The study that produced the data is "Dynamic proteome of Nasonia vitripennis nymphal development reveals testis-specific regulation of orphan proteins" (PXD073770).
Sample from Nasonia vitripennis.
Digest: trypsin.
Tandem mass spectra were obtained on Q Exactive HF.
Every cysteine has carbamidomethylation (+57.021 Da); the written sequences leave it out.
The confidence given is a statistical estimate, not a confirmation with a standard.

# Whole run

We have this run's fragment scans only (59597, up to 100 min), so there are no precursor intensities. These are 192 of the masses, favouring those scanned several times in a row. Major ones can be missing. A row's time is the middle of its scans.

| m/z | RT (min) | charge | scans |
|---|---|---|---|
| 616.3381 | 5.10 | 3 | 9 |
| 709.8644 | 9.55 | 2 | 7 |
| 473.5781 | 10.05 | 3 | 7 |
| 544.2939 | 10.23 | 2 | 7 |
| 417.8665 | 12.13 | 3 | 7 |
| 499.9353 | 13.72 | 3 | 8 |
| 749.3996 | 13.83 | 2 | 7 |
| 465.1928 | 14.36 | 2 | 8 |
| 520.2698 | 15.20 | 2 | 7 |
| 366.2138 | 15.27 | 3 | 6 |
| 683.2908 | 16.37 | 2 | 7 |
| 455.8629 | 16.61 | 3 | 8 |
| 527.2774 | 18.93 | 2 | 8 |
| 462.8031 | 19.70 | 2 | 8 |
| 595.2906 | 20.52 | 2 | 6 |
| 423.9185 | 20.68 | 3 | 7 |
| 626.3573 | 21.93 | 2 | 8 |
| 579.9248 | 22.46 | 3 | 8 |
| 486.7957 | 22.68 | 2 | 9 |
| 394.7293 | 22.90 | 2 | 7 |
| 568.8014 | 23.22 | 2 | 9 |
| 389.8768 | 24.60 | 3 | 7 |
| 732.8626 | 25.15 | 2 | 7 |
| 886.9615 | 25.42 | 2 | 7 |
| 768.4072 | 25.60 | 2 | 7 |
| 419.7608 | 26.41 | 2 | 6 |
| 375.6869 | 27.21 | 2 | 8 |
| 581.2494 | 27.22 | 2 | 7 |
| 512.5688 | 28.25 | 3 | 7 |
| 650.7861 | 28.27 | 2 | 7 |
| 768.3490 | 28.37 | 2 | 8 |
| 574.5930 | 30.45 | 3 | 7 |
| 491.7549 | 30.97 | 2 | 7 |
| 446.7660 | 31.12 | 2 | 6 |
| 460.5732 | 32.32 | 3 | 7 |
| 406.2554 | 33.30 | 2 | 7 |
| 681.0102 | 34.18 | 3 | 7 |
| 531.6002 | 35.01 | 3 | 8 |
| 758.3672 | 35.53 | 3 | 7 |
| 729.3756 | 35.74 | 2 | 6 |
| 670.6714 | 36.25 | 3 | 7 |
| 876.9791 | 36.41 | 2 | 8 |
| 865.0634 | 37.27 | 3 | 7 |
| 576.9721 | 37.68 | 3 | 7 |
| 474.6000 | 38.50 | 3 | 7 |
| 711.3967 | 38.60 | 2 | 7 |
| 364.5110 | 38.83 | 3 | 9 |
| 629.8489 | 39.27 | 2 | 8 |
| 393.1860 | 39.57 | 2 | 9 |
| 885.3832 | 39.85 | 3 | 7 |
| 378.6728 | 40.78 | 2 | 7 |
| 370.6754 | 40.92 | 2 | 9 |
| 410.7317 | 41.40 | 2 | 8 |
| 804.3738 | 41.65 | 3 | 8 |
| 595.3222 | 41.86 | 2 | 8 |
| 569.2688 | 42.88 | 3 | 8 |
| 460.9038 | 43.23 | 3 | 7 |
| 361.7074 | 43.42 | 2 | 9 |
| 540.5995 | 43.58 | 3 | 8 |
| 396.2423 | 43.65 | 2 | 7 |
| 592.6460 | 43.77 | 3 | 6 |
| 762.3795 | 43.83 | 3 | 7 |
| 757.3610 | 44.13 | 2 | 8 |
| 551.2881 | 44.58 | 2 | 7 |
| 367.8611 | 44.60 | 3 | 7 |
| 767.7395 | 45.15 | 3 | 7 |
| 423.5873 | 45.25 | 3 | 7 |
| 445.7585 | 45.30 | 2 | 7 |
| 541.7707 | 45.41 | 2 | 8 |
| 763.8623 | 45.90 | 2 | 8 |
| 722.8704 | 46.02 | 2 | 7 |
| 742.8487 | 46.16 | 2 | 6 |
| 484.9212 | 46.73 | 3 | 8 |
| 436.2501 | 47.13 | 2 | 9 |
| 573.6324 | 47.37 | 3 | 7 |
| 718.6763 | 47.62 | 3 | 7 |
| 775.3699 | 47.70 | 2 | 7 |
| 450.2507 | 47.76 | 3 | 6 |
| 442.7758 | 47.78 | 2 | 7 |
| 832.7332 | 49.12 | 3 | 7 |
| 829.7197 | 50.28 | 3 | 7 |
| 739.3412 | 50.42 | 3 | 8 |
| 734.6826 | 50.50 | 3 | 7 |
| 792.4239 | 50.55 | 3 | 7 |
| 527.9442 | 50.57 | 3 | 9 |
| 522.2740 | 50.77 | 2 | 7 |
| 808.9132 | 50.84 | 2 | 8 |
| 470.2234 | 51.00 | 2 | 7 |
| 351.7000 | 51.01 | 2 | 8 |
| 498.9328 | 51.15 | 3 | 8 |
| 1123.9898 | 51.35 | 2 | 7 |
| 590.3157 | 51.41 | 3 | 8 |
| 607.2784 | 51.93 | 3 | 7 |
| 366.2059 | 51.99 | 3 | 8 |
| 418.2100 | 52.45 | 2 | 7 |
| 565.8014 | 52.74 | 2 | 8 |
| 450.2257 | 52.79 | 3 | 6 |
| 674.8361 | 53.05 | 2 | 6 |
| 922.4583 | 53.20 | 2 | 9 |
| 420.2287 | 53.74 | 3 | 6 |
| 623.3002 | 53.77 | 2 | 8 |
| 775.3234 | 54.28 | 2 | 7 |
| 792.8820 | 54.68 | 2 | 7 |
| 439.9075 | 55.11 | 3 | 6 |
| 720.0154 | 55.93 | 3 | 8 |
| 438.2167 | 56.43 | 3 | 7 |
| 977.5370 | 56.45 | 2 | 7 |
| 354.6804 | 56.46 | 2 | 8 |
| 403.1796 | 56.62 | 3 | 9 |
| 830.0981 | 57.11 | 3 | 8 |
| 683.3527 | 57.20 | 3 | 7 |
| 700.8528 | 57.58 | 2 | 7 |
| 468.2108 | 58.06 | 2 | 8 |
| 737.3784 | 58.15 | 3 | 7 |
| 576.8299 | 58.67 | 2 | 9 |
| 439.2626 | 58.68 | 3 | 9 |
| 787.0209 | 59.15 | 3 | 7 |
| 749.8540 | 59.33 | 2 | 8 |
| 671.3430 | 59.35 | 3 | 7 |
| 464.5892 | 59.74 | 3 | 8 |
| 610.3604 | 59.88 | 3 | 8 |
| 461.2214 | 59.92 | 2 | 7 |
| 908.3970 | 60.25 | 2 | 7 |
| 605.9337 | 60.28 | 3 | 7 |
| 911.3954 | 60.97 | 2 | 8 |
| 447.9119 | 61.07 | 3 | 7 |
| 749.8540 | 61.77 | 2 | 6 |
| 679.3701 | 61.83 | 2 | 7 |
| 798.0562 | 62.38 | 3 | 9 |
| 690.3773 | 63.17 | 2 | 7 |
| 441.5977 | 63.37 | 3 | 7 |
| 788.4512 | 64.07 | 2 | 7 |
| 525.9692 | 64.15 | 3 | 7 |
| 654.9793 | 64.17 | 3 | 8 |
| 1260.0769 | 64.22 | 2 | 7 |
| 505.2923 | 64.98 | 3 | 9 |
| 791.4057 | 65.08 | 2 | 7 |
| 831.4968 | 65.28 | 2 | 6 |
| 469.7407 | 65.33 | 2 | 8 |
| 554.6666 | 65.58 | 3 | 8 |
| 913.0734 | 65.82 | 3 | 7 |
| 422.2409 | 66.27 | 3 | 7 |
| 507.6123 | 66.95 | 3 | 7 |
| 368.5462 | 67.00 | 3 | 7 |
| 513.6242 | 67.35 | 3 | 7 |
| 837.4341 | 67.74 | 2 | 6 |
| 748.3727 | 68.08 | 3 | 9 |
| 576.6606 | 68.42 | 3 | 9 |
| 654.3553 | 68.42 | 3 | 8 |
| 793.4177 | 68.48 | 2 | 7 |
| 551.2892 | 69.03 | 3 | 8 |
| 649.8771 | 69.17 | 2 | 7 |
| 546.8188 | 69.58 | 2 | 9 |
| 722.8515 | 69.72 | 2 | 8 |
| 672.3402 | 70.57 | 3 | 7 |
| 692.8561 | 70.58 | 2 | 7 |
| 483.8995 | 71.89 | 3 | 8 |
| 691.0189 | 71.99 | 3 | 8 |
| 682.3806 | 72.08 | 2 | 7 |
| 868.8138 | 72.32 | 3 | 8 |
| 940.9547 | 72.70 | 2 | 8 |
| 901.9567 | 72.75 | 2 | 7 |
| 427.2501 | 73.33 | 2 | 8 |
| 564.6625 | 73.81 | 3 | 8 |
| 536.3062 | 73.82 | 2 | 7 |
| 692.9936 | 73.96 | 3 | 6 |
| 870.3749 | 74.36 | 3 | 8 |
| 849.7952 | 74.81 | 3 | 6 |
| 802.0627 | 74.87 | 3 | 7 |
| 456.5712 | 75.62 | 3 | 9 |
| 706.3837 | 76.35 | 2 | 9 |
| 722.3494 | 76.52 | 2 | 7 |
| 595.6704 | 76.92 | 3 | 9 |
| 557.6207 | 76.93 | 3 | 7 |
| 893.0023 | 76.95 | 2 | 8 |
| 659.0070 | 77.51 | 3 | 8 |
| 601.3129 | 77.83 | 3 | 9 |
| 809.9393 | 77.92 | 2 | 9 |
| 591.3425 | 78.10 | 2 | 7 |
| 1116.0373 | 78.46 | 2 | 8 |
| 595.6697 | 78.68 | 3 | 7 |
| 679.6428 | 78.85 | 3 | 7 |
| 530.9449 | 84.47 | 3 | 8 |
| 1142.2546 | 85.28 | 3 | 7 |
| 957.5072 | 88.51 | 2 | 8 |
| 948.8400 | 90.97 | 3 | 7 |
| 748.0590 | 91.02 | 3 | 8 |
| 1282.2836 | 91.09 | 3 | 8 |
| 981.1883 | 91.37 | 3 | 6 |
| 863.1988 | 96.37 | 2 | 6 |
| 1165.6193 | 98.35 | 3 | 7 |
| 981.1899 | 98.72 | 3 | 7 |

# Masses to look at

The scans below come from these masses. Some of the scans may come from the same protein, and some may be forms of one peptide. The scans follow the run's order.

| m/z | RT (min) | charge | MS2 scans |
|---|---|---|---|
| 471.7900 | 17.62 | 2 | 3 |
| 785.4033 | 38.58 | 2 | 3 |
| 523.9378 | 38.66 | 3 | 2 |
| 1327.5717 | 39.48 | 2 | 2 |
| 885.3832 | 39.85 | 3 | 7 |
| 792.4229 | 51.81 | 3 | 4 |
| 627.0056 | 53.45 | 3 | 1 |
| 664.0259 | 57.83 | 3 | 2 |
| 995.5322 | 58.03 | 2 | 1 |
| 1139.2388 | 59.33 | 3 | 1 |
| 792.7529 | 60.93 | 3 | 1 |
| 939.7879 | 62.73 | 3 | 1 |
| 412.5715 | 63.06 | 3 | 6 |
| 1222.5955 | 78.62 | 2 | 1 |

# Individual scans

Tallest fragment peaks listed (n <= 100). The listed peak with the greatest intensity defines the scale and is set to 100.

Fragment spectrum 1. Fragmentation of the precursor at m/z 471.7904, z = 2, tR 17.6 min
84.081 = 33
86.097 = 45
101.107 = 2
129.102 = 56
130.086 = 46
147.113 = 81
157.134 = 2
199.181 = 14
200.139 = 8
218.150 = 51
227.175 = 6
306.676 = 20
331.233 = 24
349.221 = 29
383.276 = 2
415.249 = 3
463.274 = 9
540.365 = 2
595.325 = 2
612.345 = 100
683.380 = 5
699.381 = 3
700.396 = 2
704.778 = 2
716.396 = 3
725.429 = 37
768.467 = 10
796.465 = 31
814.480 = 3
Rank 1: LIRNDIAK, confident
From: Apolipophorins (100120378, A0A7M7G5E8)
Peak assignments: 147.113 y1 | 218.150 y2 | 331.233 y3 | 716.396 y6 | 415.249 y7^2+ | 227.175 b2 | 383.276 b3 | 612.345 b5 | 306.676 b5^2+ | 725.429 b6 | 796.465 b7 | 129.102 y1-18 | 130.086 y1-17 | 200.139 y2-18 | 699.381 y6-17 | 199.181 a2 | 768.467 a7 | 463.274 precursor-17^2+ | 84.081 imm. K-17 | 86.097 imm. L/I | 101.107 imm. K

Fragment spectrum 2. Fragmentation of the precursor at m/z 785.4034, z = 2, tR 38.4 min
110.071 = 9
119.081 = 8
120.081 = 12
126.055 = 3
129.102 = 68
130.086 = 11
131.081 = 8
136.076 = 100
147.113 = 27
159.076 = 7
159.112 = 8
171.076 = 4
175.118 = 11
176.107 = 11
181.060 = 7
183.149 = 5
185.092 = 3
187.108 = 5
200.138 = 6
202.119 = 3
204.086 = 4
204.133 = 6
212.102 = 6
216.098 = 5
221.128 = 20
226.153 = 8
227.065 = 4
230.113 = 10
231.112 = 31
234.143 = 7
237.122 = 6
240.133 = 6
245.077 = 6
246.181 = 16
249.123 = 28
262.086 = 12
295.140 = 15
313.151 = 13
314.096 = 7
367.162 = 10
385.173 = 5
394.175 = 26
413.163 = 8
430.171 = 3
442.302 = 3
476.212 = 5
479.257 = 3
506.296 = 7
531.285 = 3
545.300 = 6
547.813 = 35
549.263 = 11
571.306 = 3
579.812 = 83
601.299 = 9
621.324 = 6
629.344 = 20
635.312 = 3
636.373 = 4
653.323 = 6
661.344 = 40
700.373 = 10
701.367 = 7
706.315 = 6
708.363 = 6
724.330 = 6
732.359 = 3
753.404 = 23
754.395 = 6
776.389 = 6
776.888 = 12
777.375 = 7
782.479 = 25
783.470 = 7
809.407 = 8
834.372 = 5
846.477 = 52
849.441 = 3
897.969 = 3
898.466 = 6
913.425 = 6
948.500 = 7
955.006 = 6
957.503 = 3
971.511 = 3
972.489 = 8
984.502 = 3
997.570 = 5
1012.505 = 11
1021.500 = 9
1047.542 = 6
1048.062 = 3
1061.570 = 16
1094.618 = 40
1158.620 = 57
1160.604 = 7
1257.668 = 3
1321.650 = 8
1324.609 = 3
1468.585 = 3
Rank 1: FTYPSQPKDM(ox)IVK, confident
From: Apolipophorins (100120378, A0A7M7G5E8)
Peak assignments: 147.113 y1 | 246.181 y2 | 506.296 y4 | 621.324 y5 | 846.477 y7 | 1061.570 y9 | 531.285 y9^2+ | 1158.620 y10 | 579.812 y10^2+ | 661.344 y11^2+ | 249.123 b2 | 724.330 b6 | 1324.609 b11 | 129.102 y1-18 | 130.086 y1-17 | 442.302 y4-64 | 782.479 y7-64 | 957.503 y8-17 | 479.257 y8-17^2+ | 997.570 y9-64 | 1094.618 y10-64 | 547.813 y10-64^2+ | 571.306 y10-17^2+ | 629.344 y11-64^2+ | 231.112 b2-18 | 394.175 b3-18 | 706.315 b6-18 | 221.128 a2 | 753.404 precursor-64^2+ | 776.389 precursor-18^2+ | 776.888 precursor-17^2+ | 185.092 internal PS | 216.098 internal SQ | 226.153 internal PK | 295.140 internal PSQ-18 | 313.151 internal PSQ | 476.212 internal YPSQ | 601.299 internal PKDM(ox)I | 653.323 internal PSQPKD | 700.373 internal PKDM(ox)IV | 120.081 imm. F | 136.076 imm. Y

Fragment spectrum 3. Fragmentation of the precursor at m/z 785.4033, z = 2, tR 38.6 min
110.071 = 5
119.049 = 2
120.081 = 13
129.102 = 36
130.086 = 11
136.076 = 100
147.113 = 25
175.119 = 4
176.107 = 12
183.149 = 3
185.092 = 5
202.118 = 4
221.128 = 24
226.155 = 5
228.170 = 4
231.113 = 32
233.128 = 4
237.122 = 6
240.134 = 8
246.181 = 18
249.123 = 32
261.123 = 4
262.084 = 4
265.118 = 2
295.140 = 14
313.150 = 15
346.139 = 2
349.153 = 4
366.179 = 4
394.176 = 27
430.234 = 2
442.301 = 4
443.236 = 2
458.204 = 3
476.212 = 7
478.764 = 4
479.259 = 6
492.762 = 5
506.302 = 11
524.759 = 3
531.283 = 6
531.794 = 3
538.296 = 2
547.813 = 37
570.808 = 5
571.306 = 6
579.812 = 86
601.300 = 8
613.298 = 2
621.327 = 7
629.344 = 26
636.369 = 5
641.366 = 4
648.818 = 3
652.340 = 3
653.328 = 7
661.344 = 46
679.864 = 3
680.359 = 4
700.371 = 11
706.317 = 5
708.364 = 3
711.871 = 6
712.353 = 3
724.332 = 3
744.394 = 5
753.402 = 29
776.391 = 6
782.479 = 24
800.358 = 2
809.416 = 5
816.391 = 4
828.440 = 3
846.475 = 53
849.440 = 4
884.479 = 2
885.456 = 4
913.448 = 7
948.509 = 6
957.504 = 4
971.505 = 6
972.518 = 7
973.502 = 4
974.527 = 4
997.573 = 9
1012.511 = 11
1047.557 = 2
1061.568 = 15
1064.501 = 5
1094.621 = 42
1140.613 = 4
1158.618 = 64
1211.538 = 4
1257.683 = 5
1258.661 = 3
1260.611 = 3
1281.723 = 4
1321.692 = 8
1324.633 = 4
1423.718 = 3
Same precursor as scan 2 and at about the same time. Shared peaks include scan 2's y4, y5, y7, y9, y9^2+, y10, y10^2+ and y11^2+.
Rank 1: FTYPSQPKDM(ox)IVK, confident
From: Apolipophorins (100120378, A0A7M7G5E8)
Peak assignments: 147.113 y1 | 246.181 y2 | 506.302 y4 | 621.327 y5 | 846.475 y7 | 974.527 y8 | 1061.568 y9 | 531.283 y9^2+ | 1158.618 y10 | 579.812 y10^2+ | 1321.692 y11 | 661.344 y11^2+ | 711.871 y12^2+ | 249.123 b2 | 724.332 b6 | 1064.501 b9 | 1211.538 b10 | 1324.633 b11 | 712.353 b12^2+ | 129.102 y1-18 | 130.086 y1-17 | 228.170 y2-18 | 442.301 y4-64 | 782.479 y7-64 | 957.504 y8-17 | 478.764 y8-18^2+ | 479.259 y8-17^2+ | 997.573 y9-64 | 1094.621 y10-64 | 1140.613 y10-18 | 547.813 y10-64^2+ | 570.808 y10-18^2+ | 571.306 y10-17^2+ | 1257.683 y11-64 | 629.344 y11-64^2+ | 652.340 y11-18^2+ | 231.113 b2-18 | 394.176 b3-18 | 706.317 b6-18 | 221.128 a2 | 753.402 precursor-64^2+ | 776.391 precursor-18^2+ | 185.092 internal PS | 226.155 internal PK | 233.128 internal YP-28 | 237.122 internal TY-28 | 261.123 internal YP | 265.118 internal TY | 295.140 internal PSQ-18 | 313.150 internal PSQ | 476.212 internal YPSQ | 538.296 internal PSQPK | 601.300 internal PKDM(ox)I | 653.328 internal PSQPKD | 700.371 internal PKDM(ox)IV | 120.081 imm. F | 136.076 imm. Y

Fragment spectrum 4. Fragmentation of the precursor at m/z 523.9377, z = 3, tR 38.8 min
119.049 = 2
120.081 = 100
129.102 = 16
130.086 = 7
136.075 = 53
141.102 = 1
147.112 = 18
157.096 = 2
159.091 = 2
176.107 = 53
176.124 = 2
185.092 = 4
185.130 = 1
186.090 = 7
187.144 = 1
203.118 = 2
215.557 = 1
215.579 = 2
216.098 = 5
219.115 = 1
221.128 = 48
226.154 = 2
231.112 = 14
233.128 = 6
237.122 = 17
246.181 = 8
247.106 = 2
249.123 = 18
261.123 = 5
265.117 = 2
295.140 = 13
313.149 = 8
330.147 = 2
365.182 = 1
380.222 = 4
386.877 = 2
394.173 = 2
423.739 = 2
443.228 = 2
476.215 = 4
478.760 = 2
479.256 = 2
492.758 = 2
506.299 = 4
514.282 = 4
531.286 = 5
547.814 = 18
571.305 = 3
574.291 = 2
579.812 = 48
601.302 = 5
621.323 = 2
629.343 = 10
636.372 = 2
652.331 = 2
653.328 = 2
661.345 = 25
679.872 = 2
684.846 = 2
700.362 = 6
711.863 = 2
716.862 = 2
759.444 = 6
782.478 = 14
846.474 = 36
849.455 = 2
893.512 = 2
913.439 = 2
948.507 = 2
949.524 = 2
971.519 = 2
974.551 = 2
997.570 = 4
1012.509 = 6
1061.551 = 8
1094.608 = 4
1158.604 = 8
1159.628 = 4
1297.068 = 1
The same neutral mass as scan 3, at another charge and at about the same time. Recurring here: scan 3's y4, y5, y7, y9^2+, y10, y10^2+, y11^2+ and y12^2+.
Rank 1: FTYPSQPKDM(ox)IVK, confident
From: Apolipophorins (100120378, A0A7M7G5E8)
Peak assignments: 147.112 y1 | 246.181 y2 | 506.299 y4 | 621.323 y5 | 846.474 y7 | 423.739 y7^2+ | 531.286 y9^2+ | 1158.604 y10 | 579.812 y10^2+ | 386.877 y10^3+ | 661.345 y11^2+ | 711.863 y12^2+ | 249.123 b2 | 129.102 y1-18 | 130.086 y1-17 | 782.478 y7-64 | 478.760 y8-18^2+ | 479.256 y8-17^2+ | 997.570 y9-64 | 547.814 y10-64^2+ | 571.305 y10-17^2+ | 629.343 y11-64^2+ | 652.331 y11-18^2+ | 679.872 y12-64^2+ | 231.112 b2-18 | 394.173 b3-18 | 221.128 a2 | 157.096 internal PS-28 | 185.092 internal PS | 216.098 internal SQ | 226.154 internal PK | 233.128 internal YP-28 | 237.122 internal TY-28 | 247.106 internal TY-18 | 261.123 internal YP | 265.117 internal TY | 295.140 internal PSQ-18 | 313.149 internal PSQ | 476.215 internal YPSQ | 601.302 internal PKDM(ox)I | 653.328 internal PSQPKD | 120.081 imm. F | 136.075 imm. Y

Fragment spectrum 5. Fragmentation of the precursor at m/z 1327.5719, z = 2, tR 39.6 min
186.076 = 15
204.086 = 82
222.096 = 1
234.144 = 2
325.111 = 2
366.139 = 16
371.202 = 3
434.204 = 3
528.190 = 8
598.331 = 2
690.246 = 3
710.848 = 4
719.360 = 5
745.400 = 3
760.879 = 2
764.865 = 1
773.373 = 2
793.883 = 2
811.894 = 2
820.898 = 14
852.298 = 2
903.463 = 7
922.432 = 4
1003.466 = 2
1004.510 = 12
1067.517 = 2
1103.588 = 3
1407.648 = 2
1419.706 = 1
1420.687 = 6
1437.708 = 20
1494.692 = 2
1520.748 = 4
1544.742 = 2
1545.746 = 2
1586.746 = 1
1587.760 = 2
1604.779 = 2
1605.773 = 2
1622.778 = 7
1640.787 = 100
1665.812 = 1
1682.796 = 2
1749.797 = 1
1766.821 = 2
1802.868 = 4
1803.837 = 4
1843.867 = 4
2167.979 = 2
Rank 1: GYN(HexNAc2Hex5)VTGTFNIHSK, fairly confident
From: Apolipophorins (100120378, A0A7M7G5E8)
Peak assignments: 234.144 y2 | 371.202 y3 | 598.331 y5 | 745.400 y6 | 903.463 y8 | 1004.510 y9 | 1103.588 y10 | 434.204 b4 | 1067.517 b10 | 186.076 oxonium HexNAc-H2O | 204.086 oxonium HexNAc | 366.139 oxonium HexHexNAc | 528.190 oxonium Hex2HexNAc | 719.360 Y0^2+ | 820.898 Y1^2+ | 922.432 Y2^2+ | 1003.466 Y3^2+ | 1437.708 Y0 | 1640.787 Y1 | 1843.867 Y2 | 2167.979 Y4

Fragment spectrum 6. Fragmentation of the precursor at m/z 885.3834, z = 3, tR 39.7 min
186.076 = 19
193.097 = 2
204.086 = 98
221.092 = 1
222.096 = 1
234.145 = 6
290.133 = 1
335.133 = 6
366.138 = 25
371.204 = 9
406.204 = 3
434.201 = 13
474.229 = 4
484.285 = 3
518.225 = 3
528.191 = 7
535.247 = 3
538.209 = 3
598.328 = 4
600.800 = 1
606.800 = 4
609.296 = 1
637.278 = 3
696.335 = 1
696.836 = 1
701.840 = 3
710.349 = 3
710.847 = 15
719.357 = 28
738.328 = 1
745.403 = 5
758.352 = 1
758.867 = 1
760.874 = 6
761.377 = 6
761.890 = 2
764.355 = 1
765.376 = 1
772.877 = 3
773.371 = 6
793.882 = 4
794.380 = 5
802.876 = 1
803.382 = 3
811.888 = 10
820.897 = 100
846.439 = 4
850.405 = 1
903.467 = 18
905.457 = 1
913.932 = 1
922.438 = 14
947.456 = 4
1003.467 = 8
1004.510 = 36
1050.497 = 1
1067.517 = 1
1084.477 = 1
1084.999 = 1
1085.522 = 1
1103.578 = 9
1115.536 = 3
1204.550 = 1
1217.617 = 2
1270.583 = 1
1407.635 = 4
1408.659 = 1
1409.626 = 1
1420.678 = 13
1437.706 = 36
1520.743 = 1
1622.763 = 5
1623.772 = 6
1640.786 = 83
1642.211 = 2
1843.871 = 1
Rank 1: GYN(HexNAc2Hex5)VTGTFNIHSK, fairly confident
From: Apolipophorins (100120378, A0A7M7G5E8)
Peak assignments: 234.145 y2 | 371.204 y3 | 484.285 y4 | 598.328 y5 | 745.403 y6 | 846.439 y7 | 903.467 y8 | 1004.510 y9 | 1103.578 y10 | 1217.617 y11 | 221.092 b2 | 335.133 b3 | 434.201 b4 | 535.247 b5 | 1067.517 b10 | 600.800 y11-17^2+ | 518.225 b5-17 | 1050.497 b10-17 | 193.097 a2 | 406.204 a4 | 186.076 oxonium HexNAc-H2O | 204.086 oxonium HexNAc | 366.138 oxonium HexHexNAc | 528.191 oxonium Hex2HexNAc | 719.357 Y0^2+ | 820.897 Y1^2+ | 922.438 Y2^2+ | 1003.467 Y3^2+ | 1084.477 Y4^2+ | 1437.706 Y0 | 1640.786 Y1 | 1843.871 Y2

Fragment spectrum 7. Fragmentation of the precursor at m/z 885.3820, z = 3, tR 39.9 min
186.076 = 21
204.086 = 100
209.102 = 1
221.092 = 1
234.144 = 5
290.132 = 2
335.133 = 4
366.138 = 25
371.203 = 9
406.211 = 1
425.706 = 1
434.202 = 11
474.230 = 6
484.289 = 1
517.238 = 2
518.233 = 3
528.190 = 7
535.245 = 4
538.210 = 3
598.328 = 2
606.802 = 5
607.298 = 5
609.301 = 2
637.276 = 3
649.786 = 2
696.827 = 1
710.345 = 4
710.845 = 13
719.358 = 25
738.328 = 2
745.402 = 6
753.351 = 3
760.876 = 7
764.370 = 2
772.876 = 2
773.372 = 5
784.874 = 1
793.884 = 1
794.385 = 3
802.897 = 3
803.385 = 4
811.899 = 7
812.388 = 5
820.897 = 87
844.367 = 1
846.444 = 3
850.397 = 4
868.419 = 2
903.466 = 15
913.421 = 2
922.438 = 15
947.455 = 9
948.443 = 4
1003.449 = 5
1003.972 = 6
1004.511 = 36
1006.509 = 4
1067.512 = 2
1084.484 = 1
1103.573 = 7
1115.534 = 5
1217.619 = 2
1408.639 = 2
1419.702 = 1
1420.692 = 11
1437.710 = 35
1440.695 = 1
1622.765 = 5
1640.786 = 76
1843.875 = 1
Rank 1: GYN(HexNAc2Hex5)VTGTFNIHSK, fairly confident
From: Apolipophorins (100120378, A0A7M7G5E8)
Peak assignments: 234.144 y2 | 371.203 y3 | 484.289 y4 | 598.328 y5 | 745.402 y6 | 846.444 y7 | 903.466 y8 | 1004.511 y9 | 1103.573 y10 | 1217.619 y11 | 221.092 b2 | 335.133 b3 | 434.202 b4 | 535.245 b5 | 1067.512 b10 | 517.238 b5-18 | 186.076 oxonium HexNAc-H2O | 204.086 oxonium HexNAc | 366.138 oxonium HexHexNAc | 528.190 oxonium Hex2HexNAc | 719.358 Y0^2+ | 820.897 Y1^2+ | 922.438 Y2^2+ | 1084.484 Y4^2+ | 1437.710 Y0 | 1640.786 Y1 | 1843.875 Y2

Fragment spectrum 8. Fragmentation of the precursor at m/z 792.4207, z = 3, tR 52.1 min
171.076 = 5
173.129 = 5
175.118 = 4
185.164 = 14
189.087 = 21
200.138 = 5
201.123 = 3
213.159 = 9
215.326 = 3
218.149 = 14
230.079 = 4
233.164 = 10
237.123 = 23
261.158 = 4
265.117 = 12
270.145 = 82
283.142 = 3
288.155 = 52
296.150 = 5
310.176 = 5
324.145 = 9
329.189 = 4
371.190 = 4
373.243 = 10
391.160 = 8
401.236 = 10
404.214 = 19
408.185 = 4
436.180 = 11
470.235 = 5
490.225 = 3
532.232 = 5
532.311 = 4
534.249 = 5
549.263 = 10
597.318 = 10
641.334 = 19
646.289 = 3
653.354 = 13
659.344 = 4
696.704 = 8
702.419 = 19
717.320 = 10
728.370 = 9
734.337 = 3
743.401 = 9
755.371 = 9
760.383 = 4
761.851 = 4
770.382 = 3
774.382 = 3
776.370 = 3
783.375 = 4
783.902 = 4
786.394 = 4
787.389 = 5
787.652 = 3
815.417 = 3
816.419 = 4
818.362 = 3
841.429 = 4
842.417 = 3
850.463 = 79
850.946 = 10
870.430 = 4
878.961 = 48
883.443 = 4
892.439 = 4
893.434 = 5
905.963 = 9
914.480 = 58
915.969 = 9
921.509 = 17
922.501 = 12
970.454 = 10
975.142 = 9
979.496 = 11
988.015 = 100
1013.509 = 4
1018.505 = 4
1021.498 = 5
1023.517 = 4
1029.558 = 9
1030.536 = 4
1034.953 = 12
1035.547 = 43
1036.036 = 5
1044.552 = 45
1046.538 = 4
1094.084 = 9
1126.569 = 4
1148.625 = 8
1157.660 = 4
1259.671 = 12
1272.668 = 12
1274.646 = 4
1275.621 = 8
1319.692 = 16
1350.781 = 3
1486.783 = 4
Rank 1: TSVIFAGDVNVDKNNVGIKGEAK, confident
From: Apolipophorins (100120378, A0A7M7G5E8)
Peak assignments: 218.149 y2 | 404.214 y4 | 532.311 y5 | 702.419 y7 | 1029.558 y10 | 1157.660 y11 | 743.401 y14^2+ | 878.961 y17^2+ | 914.480 y18^2+ | 988.015 y19^2+ | 1044.552 y20^2+ | 696.704 y20^3+ | 1094.084 y21^2+ | 189.087 b2 | 288.155 b3 | 401.236 b4 | 200.138 y2-18 | 201.123 y2-17 | 905.963 y18-17^2+ | 979.496 y19-17^2+ | 1035.547 y20-18^2+ | 1036.036 y20-17^2+ | 171.076 b2-18 | 270.145 b3-18 | 373.243 a4 | 185.164 internal VI-28 | 213.159 internal VI | 233.164 internal IF-28 | 261.158 internal IF | 391.160 internal FAGD

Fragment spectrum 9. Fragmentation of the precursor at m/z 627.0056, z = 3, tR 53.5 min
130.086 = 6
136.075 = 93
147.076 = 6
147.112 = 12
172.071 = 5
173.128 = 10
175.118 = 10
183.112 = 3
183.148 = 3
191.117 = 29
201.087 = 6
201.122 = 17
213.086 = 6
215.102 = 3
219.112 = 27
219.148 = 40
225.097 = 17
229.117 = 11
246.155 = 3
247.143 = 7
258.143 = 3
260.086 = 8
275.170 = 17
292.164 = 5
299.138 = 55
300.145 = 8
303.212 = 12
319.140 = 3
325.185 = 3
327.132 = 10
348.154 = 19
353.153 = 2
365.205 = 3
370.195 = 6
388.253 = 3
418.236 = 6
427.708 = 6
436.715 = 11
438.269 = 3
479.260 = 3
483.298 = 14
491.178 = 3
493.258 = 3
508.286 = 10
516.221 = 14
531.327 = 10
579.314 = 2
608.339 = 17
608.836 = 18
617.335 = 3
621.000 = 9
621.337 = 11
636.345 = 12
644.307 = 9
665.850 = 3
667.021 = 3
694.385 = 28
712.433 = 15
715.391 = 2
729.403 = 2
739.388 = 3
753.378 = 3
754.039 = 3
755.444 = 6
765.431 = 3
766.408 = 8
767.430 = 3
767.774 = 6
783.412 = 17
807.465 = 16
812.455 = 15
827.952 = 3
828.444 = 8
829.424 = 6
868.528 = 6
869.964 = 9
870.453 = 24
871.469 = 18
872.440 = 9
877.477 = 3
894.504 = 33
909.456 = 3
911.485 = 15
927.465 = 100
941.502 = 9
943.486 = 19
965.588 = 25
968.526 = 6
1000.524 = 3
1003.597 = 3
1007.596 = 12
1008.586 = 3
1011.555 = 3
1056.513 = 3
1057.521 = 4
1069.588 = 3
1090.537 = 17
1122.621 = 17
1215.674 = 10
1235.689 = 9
Rank 1: HSGAYKIDISLYLDRK, confident
From: Apolipophorins (100120378, A0A7M7G5E8)
Peak assignments: 147.112 y1 | 303.212 y2 | 418.236 y3 | 531.327 y4 | 694.385 y5 | 807.465 y6 | 894.504 y7 | 1007.596 y8 | 1122.621 y9 | 1235.689 y10 | 827.952 y14^2+ | 871.469 y15^2+ | 225.097 b2 | 353.153 b4 | 516.221 b5 | 644.307 b6 | 872.440 b8 | 436.715 b8^2+ | 493.258 b9^2+ | 130.086 y1-17 | 877.477 y7-17 | 739.388 b7-18 | 370.195 b7-18^2+ | 427.708 b8-18^2+ | 665.850 b12-18^2+ | 621.000 precursor-18^3+ | 621.337 precursor-17^3+ | 136.075 imm. Y

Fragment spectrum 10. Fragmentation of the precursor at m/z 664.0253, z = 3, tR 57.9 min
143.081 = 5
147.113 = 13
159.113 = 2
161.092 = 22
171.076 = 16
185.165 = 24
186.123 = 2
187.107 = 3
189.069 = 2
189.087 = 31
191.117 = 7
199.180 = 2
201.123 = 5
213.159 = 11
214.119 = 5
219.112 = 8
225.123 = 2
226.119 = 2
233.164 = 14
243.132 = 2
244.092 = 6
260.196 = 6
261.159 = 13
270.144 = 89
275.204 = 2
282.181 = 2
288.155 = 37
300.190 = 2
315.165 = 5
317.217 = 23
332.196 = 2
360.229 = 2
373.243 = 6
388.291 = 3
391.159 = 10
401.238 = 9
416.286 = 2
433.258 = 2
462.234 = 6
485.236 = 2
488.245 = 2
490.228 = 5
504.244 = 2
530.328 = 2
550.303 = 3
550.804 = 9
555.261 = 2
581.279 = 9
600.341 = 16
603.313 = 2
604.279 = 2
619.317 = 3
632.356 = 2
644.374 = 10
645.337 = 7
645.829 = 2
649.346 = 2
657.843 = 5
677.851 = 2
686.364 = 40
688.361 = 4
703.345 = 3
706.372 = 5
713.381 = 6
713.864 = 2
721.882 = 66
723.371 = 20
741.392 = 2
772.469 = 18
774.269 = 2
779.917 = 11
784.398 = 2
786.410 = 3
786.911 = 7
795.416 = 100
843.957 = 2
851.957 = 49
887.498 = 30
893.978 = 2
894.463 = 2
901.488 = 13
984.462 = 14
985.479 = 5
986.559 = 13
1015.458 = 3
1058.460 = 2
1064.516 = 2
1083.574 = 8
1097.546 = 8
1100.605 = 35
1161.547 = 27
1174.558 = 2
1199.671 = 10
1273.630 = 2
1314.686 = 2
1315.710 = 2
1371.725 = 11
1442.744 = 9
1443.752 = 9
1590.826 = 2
Compared with scan 8, this peptide measures about 385.19 Da lighter. The peaks in common include scan 8's b2, b3 and b4. Moved by the same mass, divided by the ion's charge: scan 8's y10 to 644.374 (y6 here), y11 to 772.469 (y7 here), y14^2+ to 550.804 (y10^2+ here), y17^2+ to 686.364 (y13^2+ here), y18^2+ to 721.882 (y14^2+ here).
Rank 1: TSVIFAGDVNVDKNNVGIK, confident
From: Apolipophorins (100120378, A0A7M7G5E8)
Peak assignments: 147.113 y1 | 260.196 y2 | 317.217 y3 | 159.113 y3^2+ | 416.286 y4 | 530.328 y5 | 644.374 y6 | 772.469 y7 | 887.498 y8 | 986.559 y9 | 1100.605 y10 | 550.804 y10^2+ | 1199.671 y11 | 600.341 y11^2+ | 1314.686 y12 | 1371.725 y13 | 686.364 y13^2+ | 1442.744 y14 | 721.882 y14^2+ | 795.416 y15^2+ | 851.957 y16^2+ | 901.488 y17^2+ | 189.087 b2 | 288.155 b3 | 401.238 b4 | 300.190 y3-17 | 1083.574 y10-17 | 677.851 y13-17^2+ | 786.410 y15-18^2+ | 171.076 b2-18 | 270.144 b3-18 | 161.092 a2 | 373.243 a4 | 185.165 internal VI-28 | 186.123 internal VN-28 | 187.107 internal SV | 191.117 internal FA-28 | 213.159 internal VI | 214.119 internal VN | 219.112 internal FA | 233.164 internal IF-28 | 244.092 internal AGD | 261.159 internal IF | 332.196 internal IFA | 360.229 internal VIF | 391.159 internal FAGD | 1443.752 y14 iso1

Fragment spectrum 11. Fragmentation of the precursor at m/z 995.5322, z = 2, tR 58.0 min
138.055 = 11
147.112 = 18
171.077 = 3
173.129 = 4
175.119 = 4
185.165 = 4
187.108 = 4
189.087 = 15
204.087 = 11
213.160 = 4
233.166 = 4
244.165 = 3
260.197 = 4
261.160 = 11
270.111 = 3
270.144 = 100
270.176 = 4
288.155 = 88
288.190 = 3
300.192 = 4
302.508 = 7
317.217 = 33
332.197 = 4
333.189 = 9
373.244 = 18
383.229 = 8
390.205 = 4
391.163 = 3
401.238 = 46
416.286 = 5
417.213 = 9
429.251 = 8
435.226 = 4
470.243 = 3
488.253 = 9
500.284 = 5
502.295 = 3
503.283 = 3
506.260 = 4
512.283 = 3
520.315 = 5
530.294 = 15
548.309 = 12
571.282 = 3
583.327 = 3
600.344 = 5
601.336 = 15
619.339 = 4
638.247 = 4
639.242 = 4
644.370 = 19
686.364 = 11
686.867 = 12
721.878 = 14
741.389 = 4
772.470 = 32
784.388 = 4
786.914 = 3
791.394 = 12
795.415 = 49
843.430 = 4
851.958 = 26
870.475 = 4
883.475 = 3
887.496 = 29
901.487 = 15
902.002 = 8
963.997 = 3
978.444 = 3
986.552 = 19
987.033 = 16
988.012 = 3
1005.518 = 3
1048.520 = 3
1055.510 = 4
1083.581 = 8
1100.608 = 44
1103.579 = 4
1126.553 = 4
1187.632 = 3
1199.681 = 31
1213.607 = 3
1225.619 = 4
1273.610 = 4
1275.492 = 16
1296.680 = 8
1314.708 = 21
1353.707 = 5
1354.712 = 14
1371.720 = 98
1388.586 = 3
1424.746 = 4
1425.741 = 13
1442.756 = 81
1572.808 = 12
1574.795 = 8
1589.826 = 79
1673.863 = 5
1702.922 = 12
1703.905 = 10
The same neutral mass as scan 10, at another charge and at about the same time. Shared peaks include that scan's y12, y13, y13^2+, y14, y14^2+, y15^2+, y16^2+ and y17^2+.
Rank 1: TSVIFAGDVNVDKNNVGIK, confident
From: Apolipophorins (100120378, A0A7M7G5E8)
Peak assignments: 147.112 y1 | 260.197 y2 | 317.217 y3 | 416.286 y4 | 644.370 y6 | 772.470 y7 | 887.496 y8 | 986.552 y9 | 1100.608 y10 | 1199.681 y11 | 600.344 y11^2+ | 1314.708 y12 | 1371.720 y13 | 686.364 y13^2+ | 1442.756 y14 | 721.878 y14^2+ | 1589.826 y15 | 795.415 y15^2+ | 1702.922 y16 | 851.958 y16^2+ | 901.487 y17^2+ | 189.087 b2 | 288.155 b3 | 401.238 b4 | 548.309 b5 | 619.339 b6 | 791.394 b8 | 1103.579 b11 | 1574.795 b15 | 1673.863 b16 | 300.192 y3-17 | 870.475 y8-17 | 1083.581 y10-17 | 1296.680 y12-18 | 1353.707 y13-18 | 1354.712 y13-17 | 1424.746 y14-18 | 1425.741 y14-17 | 1572.808 y15-17 | 786.914 y15-17^2+ | 843.430 y16-17^2+ | 171.077 b2-18 | 270.144 b3-18 | 383.229 b4-18 | 530.294 b5-18 | 601.336 b6-18 | 373.244 a4 | 520.315 a5 | 987.033 precursor-17^2+ | 185.165 internal VI-28 | 187.108 internal SV | 213.160 internal VI | 233.166 internal IF-28 | 261.160 internal IF | 332.197 internal IFA | 391.163 internal FAGD | 686.867 y13^2+ iso1

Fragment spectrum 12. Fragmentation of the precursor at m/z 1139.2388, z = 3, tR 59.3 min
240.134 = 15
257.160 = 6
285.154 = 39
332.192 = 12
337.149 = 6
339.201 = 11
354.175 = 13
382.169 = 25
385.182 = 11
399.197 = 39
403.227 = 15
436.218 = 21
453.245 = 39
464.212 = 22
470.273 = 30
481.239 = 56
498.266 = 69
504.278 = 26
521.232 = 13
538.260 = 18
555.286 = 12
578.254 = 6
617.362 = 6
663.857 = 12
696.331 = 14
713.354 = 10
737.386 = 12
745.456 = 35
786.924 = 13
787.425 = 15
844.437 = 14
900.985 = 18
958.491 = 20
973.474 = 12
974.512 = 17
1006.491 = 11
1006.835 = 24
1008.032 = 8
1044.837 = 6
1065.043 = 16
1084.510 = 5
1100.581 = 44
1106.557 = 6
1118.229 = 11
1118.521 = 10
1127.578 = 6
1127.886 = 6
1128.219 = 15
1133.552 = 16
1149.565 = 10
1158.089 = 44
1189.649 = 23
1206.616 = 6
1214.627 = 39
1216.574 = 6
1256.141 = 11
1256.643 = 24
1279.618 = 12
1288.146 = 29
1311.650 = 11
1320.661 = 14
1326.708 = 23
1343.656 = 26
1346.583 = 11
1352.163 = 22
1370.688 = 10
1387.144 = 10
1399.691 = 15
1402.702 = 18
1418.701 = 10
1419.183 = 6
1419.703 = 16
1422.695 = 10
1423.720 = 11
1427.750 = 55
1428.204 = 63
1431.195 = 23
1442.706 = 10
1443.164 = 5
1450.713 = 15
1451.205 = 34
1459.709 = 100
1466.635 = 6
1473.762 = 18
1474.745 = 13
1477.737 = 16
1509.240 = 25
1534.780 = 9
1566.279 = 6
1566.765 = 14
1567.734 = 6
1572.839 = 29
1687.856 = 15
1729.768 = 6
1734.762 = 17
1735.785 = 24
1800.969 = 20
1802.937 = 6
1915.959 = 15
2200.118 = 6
Rank 1: GNLNVGGTQM(ox)LDANVDIDVFHSKNDKITANAK, confident
From: Apolipophorins (100120378, A0A7M7G5E8)
Peak assignments: 332.192 y3 | 403.227 y4 | 504.278 y5 | 617.362 y6 | 745.456 y7 | 974.512 y9 | 1189.649 y11 | 1326.708 y12 | 663.857 y12^2+ | 1473.762 y13 | 737.386 y13^2+ | 1572.839 y14 | 786.924 y14^2+ | 1687.856 y15 | 844.437 y15^2+ | 1800.969 y16 | 900.985 y16^2+ | 1915.959 y17 | 958.491 y17^2+ | 1008.032 y18^2+ | 1065.043 y19^2+ | 2200.118 y20 | 1100.581 y20^2+ | 1158.089 y21^2+ | 1214.627 y22^2+ | 1288.146 y23^2+ | 1352.163 y24^2+ | 1402.702 y25^2+ | 1431.195 y26^2+ | 1459.709 y27^2+ | 1509.240 y28^2+ | 1566.279 y29^2+ | 285.154 b3 | 399.197 b4 | 498.266 b5 | 555.286 b6 | 713.354 b8 | 1216.574 b12 | 1149.565 y21-17^2+ | 1256.141 y23-64^2+ | 1279.618 y23-17^2+ | 1343.656 y24-17^2+ | 1370.688 y25-64^2+ | 1422.695 y26-17^2+ | 1450.713 y27-18^2+ | 1451.205 y27-17^2+ | 382.169 b4-17 | 481.239 b5-17 | 538.260 b6-17 | 696.331 b8-17 | 1084.510 b11-17 | 257.160 a3 | 470.273 a5 | 1133.552 precursor-17^3+ | 787.425 y14^2+ iso1 | 1256.643 y23-64^2+ iso1

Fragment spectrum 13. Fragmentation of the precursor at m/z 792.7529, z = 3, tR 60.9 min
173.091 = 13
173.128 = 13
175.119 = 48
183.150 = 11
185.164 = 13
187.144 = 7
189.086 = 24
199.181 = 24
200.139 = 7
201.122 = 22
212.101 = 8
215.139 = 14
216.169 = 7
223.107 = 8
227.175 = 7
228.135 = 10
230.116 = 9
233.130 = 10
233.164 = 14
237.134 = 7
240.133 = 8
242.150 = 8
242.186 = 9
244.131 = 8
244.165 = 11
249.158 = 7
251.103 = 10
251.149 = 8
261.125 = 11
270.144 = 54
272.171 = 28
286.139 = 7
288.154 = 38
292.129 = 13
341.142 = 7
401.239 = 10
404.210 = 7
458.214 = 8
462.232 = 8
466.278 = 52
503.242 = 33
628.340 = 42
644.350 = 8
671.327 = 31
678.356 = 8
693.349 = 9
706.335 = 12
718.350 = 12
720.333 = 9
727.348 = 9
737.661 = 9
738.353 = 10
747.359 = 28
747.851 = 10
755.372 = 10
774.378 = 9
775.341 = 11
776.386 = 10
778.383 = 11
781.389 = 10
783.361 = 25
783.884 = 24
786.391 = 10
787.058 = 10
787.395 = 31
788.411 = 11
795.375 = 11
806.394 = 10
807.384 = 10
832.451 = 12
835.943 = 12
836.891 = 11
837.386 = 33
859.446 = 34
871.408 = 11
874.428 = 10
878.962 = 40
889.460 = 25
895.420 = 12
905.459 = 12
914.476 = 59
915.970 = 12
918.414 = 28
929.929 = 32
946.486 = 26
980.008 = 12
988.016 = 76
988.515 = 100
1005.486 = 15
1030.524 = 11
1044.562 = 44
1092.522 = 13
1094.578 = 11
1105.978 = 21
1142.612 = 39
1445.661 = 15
Rank 1: no reliable match

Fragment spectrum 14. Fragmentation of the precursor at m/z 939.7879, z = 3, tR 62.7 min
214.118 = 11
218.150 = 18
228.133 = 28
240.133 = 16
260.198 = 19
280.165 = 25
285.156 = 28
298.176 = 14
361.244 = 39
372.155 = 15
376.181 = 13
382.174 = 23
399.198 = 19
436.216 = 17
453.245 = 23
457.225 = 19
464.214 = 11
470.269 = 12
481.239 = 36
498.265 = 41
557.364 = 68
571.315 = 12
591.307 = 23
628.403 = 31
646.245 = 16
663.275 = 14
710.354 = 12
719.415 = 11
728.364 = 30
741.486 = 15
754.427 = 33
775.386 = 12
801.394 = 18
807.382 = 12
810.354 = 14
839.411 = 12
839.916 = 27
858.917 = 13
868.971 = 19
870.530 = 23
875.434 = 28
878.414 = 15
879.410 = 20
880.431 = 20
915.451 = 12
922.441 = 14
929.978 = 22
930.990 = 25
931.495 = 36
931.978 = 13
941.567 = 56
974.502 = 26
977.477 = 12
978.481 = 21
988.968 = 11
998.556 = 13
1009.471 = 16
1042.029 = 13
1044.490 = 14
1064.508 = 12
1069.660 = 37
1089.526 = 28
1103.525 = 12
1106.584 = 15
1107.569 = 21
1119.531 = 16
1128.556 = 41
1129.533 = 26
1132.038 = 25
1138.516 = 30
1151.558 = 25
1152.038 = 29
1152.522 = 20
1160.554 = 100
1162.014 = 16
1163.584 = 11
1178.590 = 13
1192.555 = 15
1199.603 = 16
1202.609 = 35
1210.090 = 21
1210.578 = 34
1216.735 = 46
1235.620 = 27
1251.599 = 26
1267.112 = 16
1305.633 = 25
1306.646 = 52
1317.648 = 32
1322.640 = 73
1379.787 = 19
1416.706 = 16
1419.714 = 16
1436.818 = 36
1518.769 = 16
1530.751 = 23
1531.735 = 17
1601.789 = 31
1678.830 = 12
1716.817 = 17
Relative to scan 12, this peptide measures about 598.35 Da lighter. Recurring here: that scan's b3, b4 and b5. Moved by the same mass: scan 12's y11 to 591.307 (y5 here), y12 to 728.364 (y6 here), y14 to 974.502 (y8 here), y15 to 1089.526 (y9 here), y16 to 1202.609 (y10 here).
Rank 1: GNLNVGGTQM(ox)LDANVDIDVFHSKNDK, confident
From: Apolipophorins (100120378, A0A7M7G5E8)
Peak assignments: 376.181 y3 | 591.307 y5 | 728.364 y6 | 875.434 y7 | 974.502 y8 | 1089.526 y9 | 1202.609 y10 | 1317.648 y11 | 1416.706 y12 | 1530.751 y13 | 1601.789 y14 | 801.394 y14^2+ | 1716.817 y15 | 858.917 y15^2+ | 915.451 y16^2+ | 988.968 y17^2+ | 1103.525 y19^2+ | 1132.038 y20^2+ | 1160.554 y21^2+ | 1210.090 y22^2+ | 1267.112 y23^2+ | 285.156 b3 | 399.198 b4 | 498.265 b5 | 710.354 y6-18 | 1044.490 y18-17^2+ | 1152.038 y21-17^2+ | 382.174 b4-17 | 481.239 b5-17 | 470.269 a5 | 214.118 internal VGG

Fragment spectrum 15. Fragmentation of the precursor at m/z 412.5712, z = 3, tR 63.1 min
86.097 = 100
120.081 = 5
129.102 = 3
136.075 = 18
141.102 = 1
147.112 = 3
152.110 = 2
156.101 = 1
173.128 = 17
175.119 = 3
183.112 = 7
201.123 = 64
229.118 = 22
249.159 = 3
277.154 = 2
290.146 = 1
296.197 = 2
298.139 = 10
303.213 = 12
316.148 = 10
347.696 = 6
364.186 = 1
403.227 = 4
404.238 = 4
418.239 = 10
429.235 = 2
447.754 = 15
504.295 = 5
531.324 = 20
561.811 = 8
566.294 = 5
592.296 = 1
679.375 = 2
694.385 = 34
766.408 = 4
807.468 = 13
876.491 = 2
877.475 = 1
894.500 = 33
Against scan 9, this peptide measures about 643.30 Da lighter. Shared peaks include that scan's y1, y2, y3, y4, y5, y6 and y7.
Rank 1: IDISLYLDRK, confident
From: Apolipophorins (100120378, A0A7M7G5E8)
Peak assignments: 147.112 y1 | 303.213 y2 | 152.110 y2^2+ | 418.239 y3 | 531.324 y4 | 694.385 y5 | 347.696 y5^2+ | 807.468 y6 | 404.238 y6^2+ | 894.500 y7 | 447.754 y7^2+ | 504.295 y8^2+ | 561.811 y9^2+ | 229.118 b2 | 429.235 b4 | 129.102 y1-18 | 876.491 y7-18 | 877.475 y7-17 | 201.123 a2 | 249.159 internal LY-28 | 277.154 internal LY | 298.139 internal DIS-18 | 316.148 internal DIS | 364.186 internal SLY | 86.097 imm. L/I | 136.075 imm. Y

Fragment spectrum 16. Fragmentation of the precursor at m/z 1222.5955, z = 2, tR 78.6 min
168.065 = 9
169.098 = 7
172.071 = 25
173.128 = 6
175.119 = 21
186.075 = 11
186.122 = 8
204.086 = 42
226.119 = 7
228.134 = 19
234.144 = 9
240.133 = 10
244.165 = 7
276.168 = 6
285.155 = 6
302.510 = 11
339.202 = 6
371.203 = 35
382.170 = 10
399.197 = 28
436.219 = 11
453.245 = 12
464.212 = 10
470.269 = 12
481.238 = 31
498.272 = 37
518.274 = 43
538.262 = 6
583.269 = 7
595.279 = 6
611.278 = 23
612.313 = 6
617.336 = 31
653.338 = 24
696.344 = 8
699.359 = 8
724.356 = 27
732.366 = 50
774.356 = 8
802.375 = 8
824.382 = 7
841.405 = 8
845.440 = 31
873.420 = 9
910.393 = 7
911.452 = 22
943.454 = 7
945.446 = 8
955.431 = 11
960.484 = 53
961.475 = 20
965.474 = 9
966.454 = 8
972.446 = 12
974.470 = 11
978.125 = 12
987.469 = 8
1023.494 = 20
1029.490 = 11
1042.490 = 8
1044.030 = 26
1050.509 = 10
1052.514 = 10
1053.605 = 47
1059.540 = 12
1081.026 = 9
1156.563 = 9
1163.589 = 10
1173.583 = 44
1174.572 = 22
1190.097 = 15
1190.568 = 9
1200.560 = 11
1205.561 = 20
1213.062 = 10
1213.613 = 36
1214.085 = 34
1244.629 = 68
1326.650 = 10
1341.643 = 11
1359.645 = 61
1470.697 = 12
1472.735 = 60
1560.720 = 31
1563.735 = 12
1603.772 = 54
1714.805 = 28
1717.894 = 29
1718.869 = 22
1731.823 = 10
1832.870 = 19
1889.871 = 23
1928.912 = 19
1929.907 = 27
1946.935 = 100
Relative to scan 14, this peptide measures about 373.17 Da lighter. Shared peaks include scan 14's b3, b4 and b5. Shifted by that mass, divided by the ion's charge: that scan's y17^2+ to 802.375 (y14^2+ here), y20^2+ to 945.446 (y17^2+ here), y22^2+ to 1023.494 (y19^2+ here).
Rank 1: GNLNVGGTQMLDANVDIDVFHSK, confident
From: Apolipophorins (100120378, A0A7M7G5E8)
Peak assignments: 234.144 y2 | 371.203 y3 | 518.274 y4 | 617.336 y5 | 732.366 y6 | 845.440 y7 | 960.484 y8 | 1059.540 y9 | 1173.583 y10 | 1244.629 y11 | 1359.645 y12 | 1472.735 y13 | 1603.772 y14 | 802.375 y14^2+ | 1731.823 y15 | 1832.870 y16 | 1889.871 y17 | 945.446 y17^2+ | 1946.935 y18 | 1023.494 y19^2+ | 172.071 b2 | 285.155 b3 | 399.197 b4 | 498.272 b5 | 612.313 b7 | 841.405 b9 | 972.446 b10 | 1200.560 b12 | 943.454 y8-17 | 1156.563 y10-17 | 1341.643 y12-18 | 1714.805 y15-17 | 1928.912 y18-18 | 1929.907 y18-17 | 382.170 b4-17 | 481.238 b5-17 | 538.262 b6-17 | 595.279 b7-17 | 824.382 b9-17 | 955.431 b10-17 | 470.269 a5 | 1214.085 precursor-17^2+ | 228.134 internal NL

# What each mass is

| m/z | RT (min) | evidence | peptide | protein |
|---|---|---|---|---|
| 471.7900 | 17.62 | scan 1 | LIRNDIAK | Apolipophorins (A0A7M7G5E8) |
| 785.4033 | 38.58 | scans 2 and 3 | FTYPSQPKDM(ox)IVK | Apolipophorins (A0A7M7G5E8) |
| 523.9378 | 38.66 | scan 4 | FTYPSQPKDM(ox)IVK | Apolipophorins (A0A7M7G5E8) |
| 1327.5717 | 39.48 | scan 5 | GYN(HexNAc2Hex5)VTGTFNIHSK | Apolipophorins (A0A7M7G5E8) |
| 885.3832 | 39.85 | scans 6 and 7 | GYN(HexNAc2Hex5)VTGTFNIHSK | Apolipophorins (A0A7M7G5E8) |
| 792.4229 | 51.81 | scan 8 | TSVIFAGDVNVDKNNVGIKGEAK | Apolipophorins (A0A7M7G5E8) |
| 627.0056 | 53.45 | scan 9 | HSGAYKIDISLYLDRK | Apolipophorins (A0A7M7G5E8) |
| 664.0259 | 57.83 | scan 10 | TSVIFAGDVNVDKNNVGIK | Apolipophorins (A0A7M7G5E8) |
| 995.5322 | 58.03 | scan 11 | TSVIFAGDVNVDKNNVGIK | Apolipophorins (A0A7M7G5E8) |
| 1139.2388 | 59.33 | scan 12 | GNLNVGGTQM(ox)LDANVDIDVFHSKNDKITANAK | Apolipophorins (A0A7M7G5E8) |
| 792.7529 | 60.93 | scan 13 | not assigned | - |
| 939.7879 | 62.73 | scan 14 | GNLNVGGTQM(ox)LDANVDIDVFHSKNDK | Apolipophorins (A0A7M7G5E8) |
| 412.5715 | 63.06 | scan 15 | IDISLYLDRK | Apolipophorins (A0A7M7G5E8) |
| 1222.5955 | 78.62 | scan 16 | GNLNVGGTQMLDANVDIDVFHSK | Apolipophorins (A0A7M7G5E8) |

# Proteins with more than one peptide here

- Scans 1, 2, 3, 4, 5, 6, 7, 8, 9, 10, 11, 12, 14, 15 and 16: 10 peptides of Apolipophorins (100120378, A0A7M7G5E8). These scans cover residues 2172-2187 and 2194-2282 of its 3385 residues.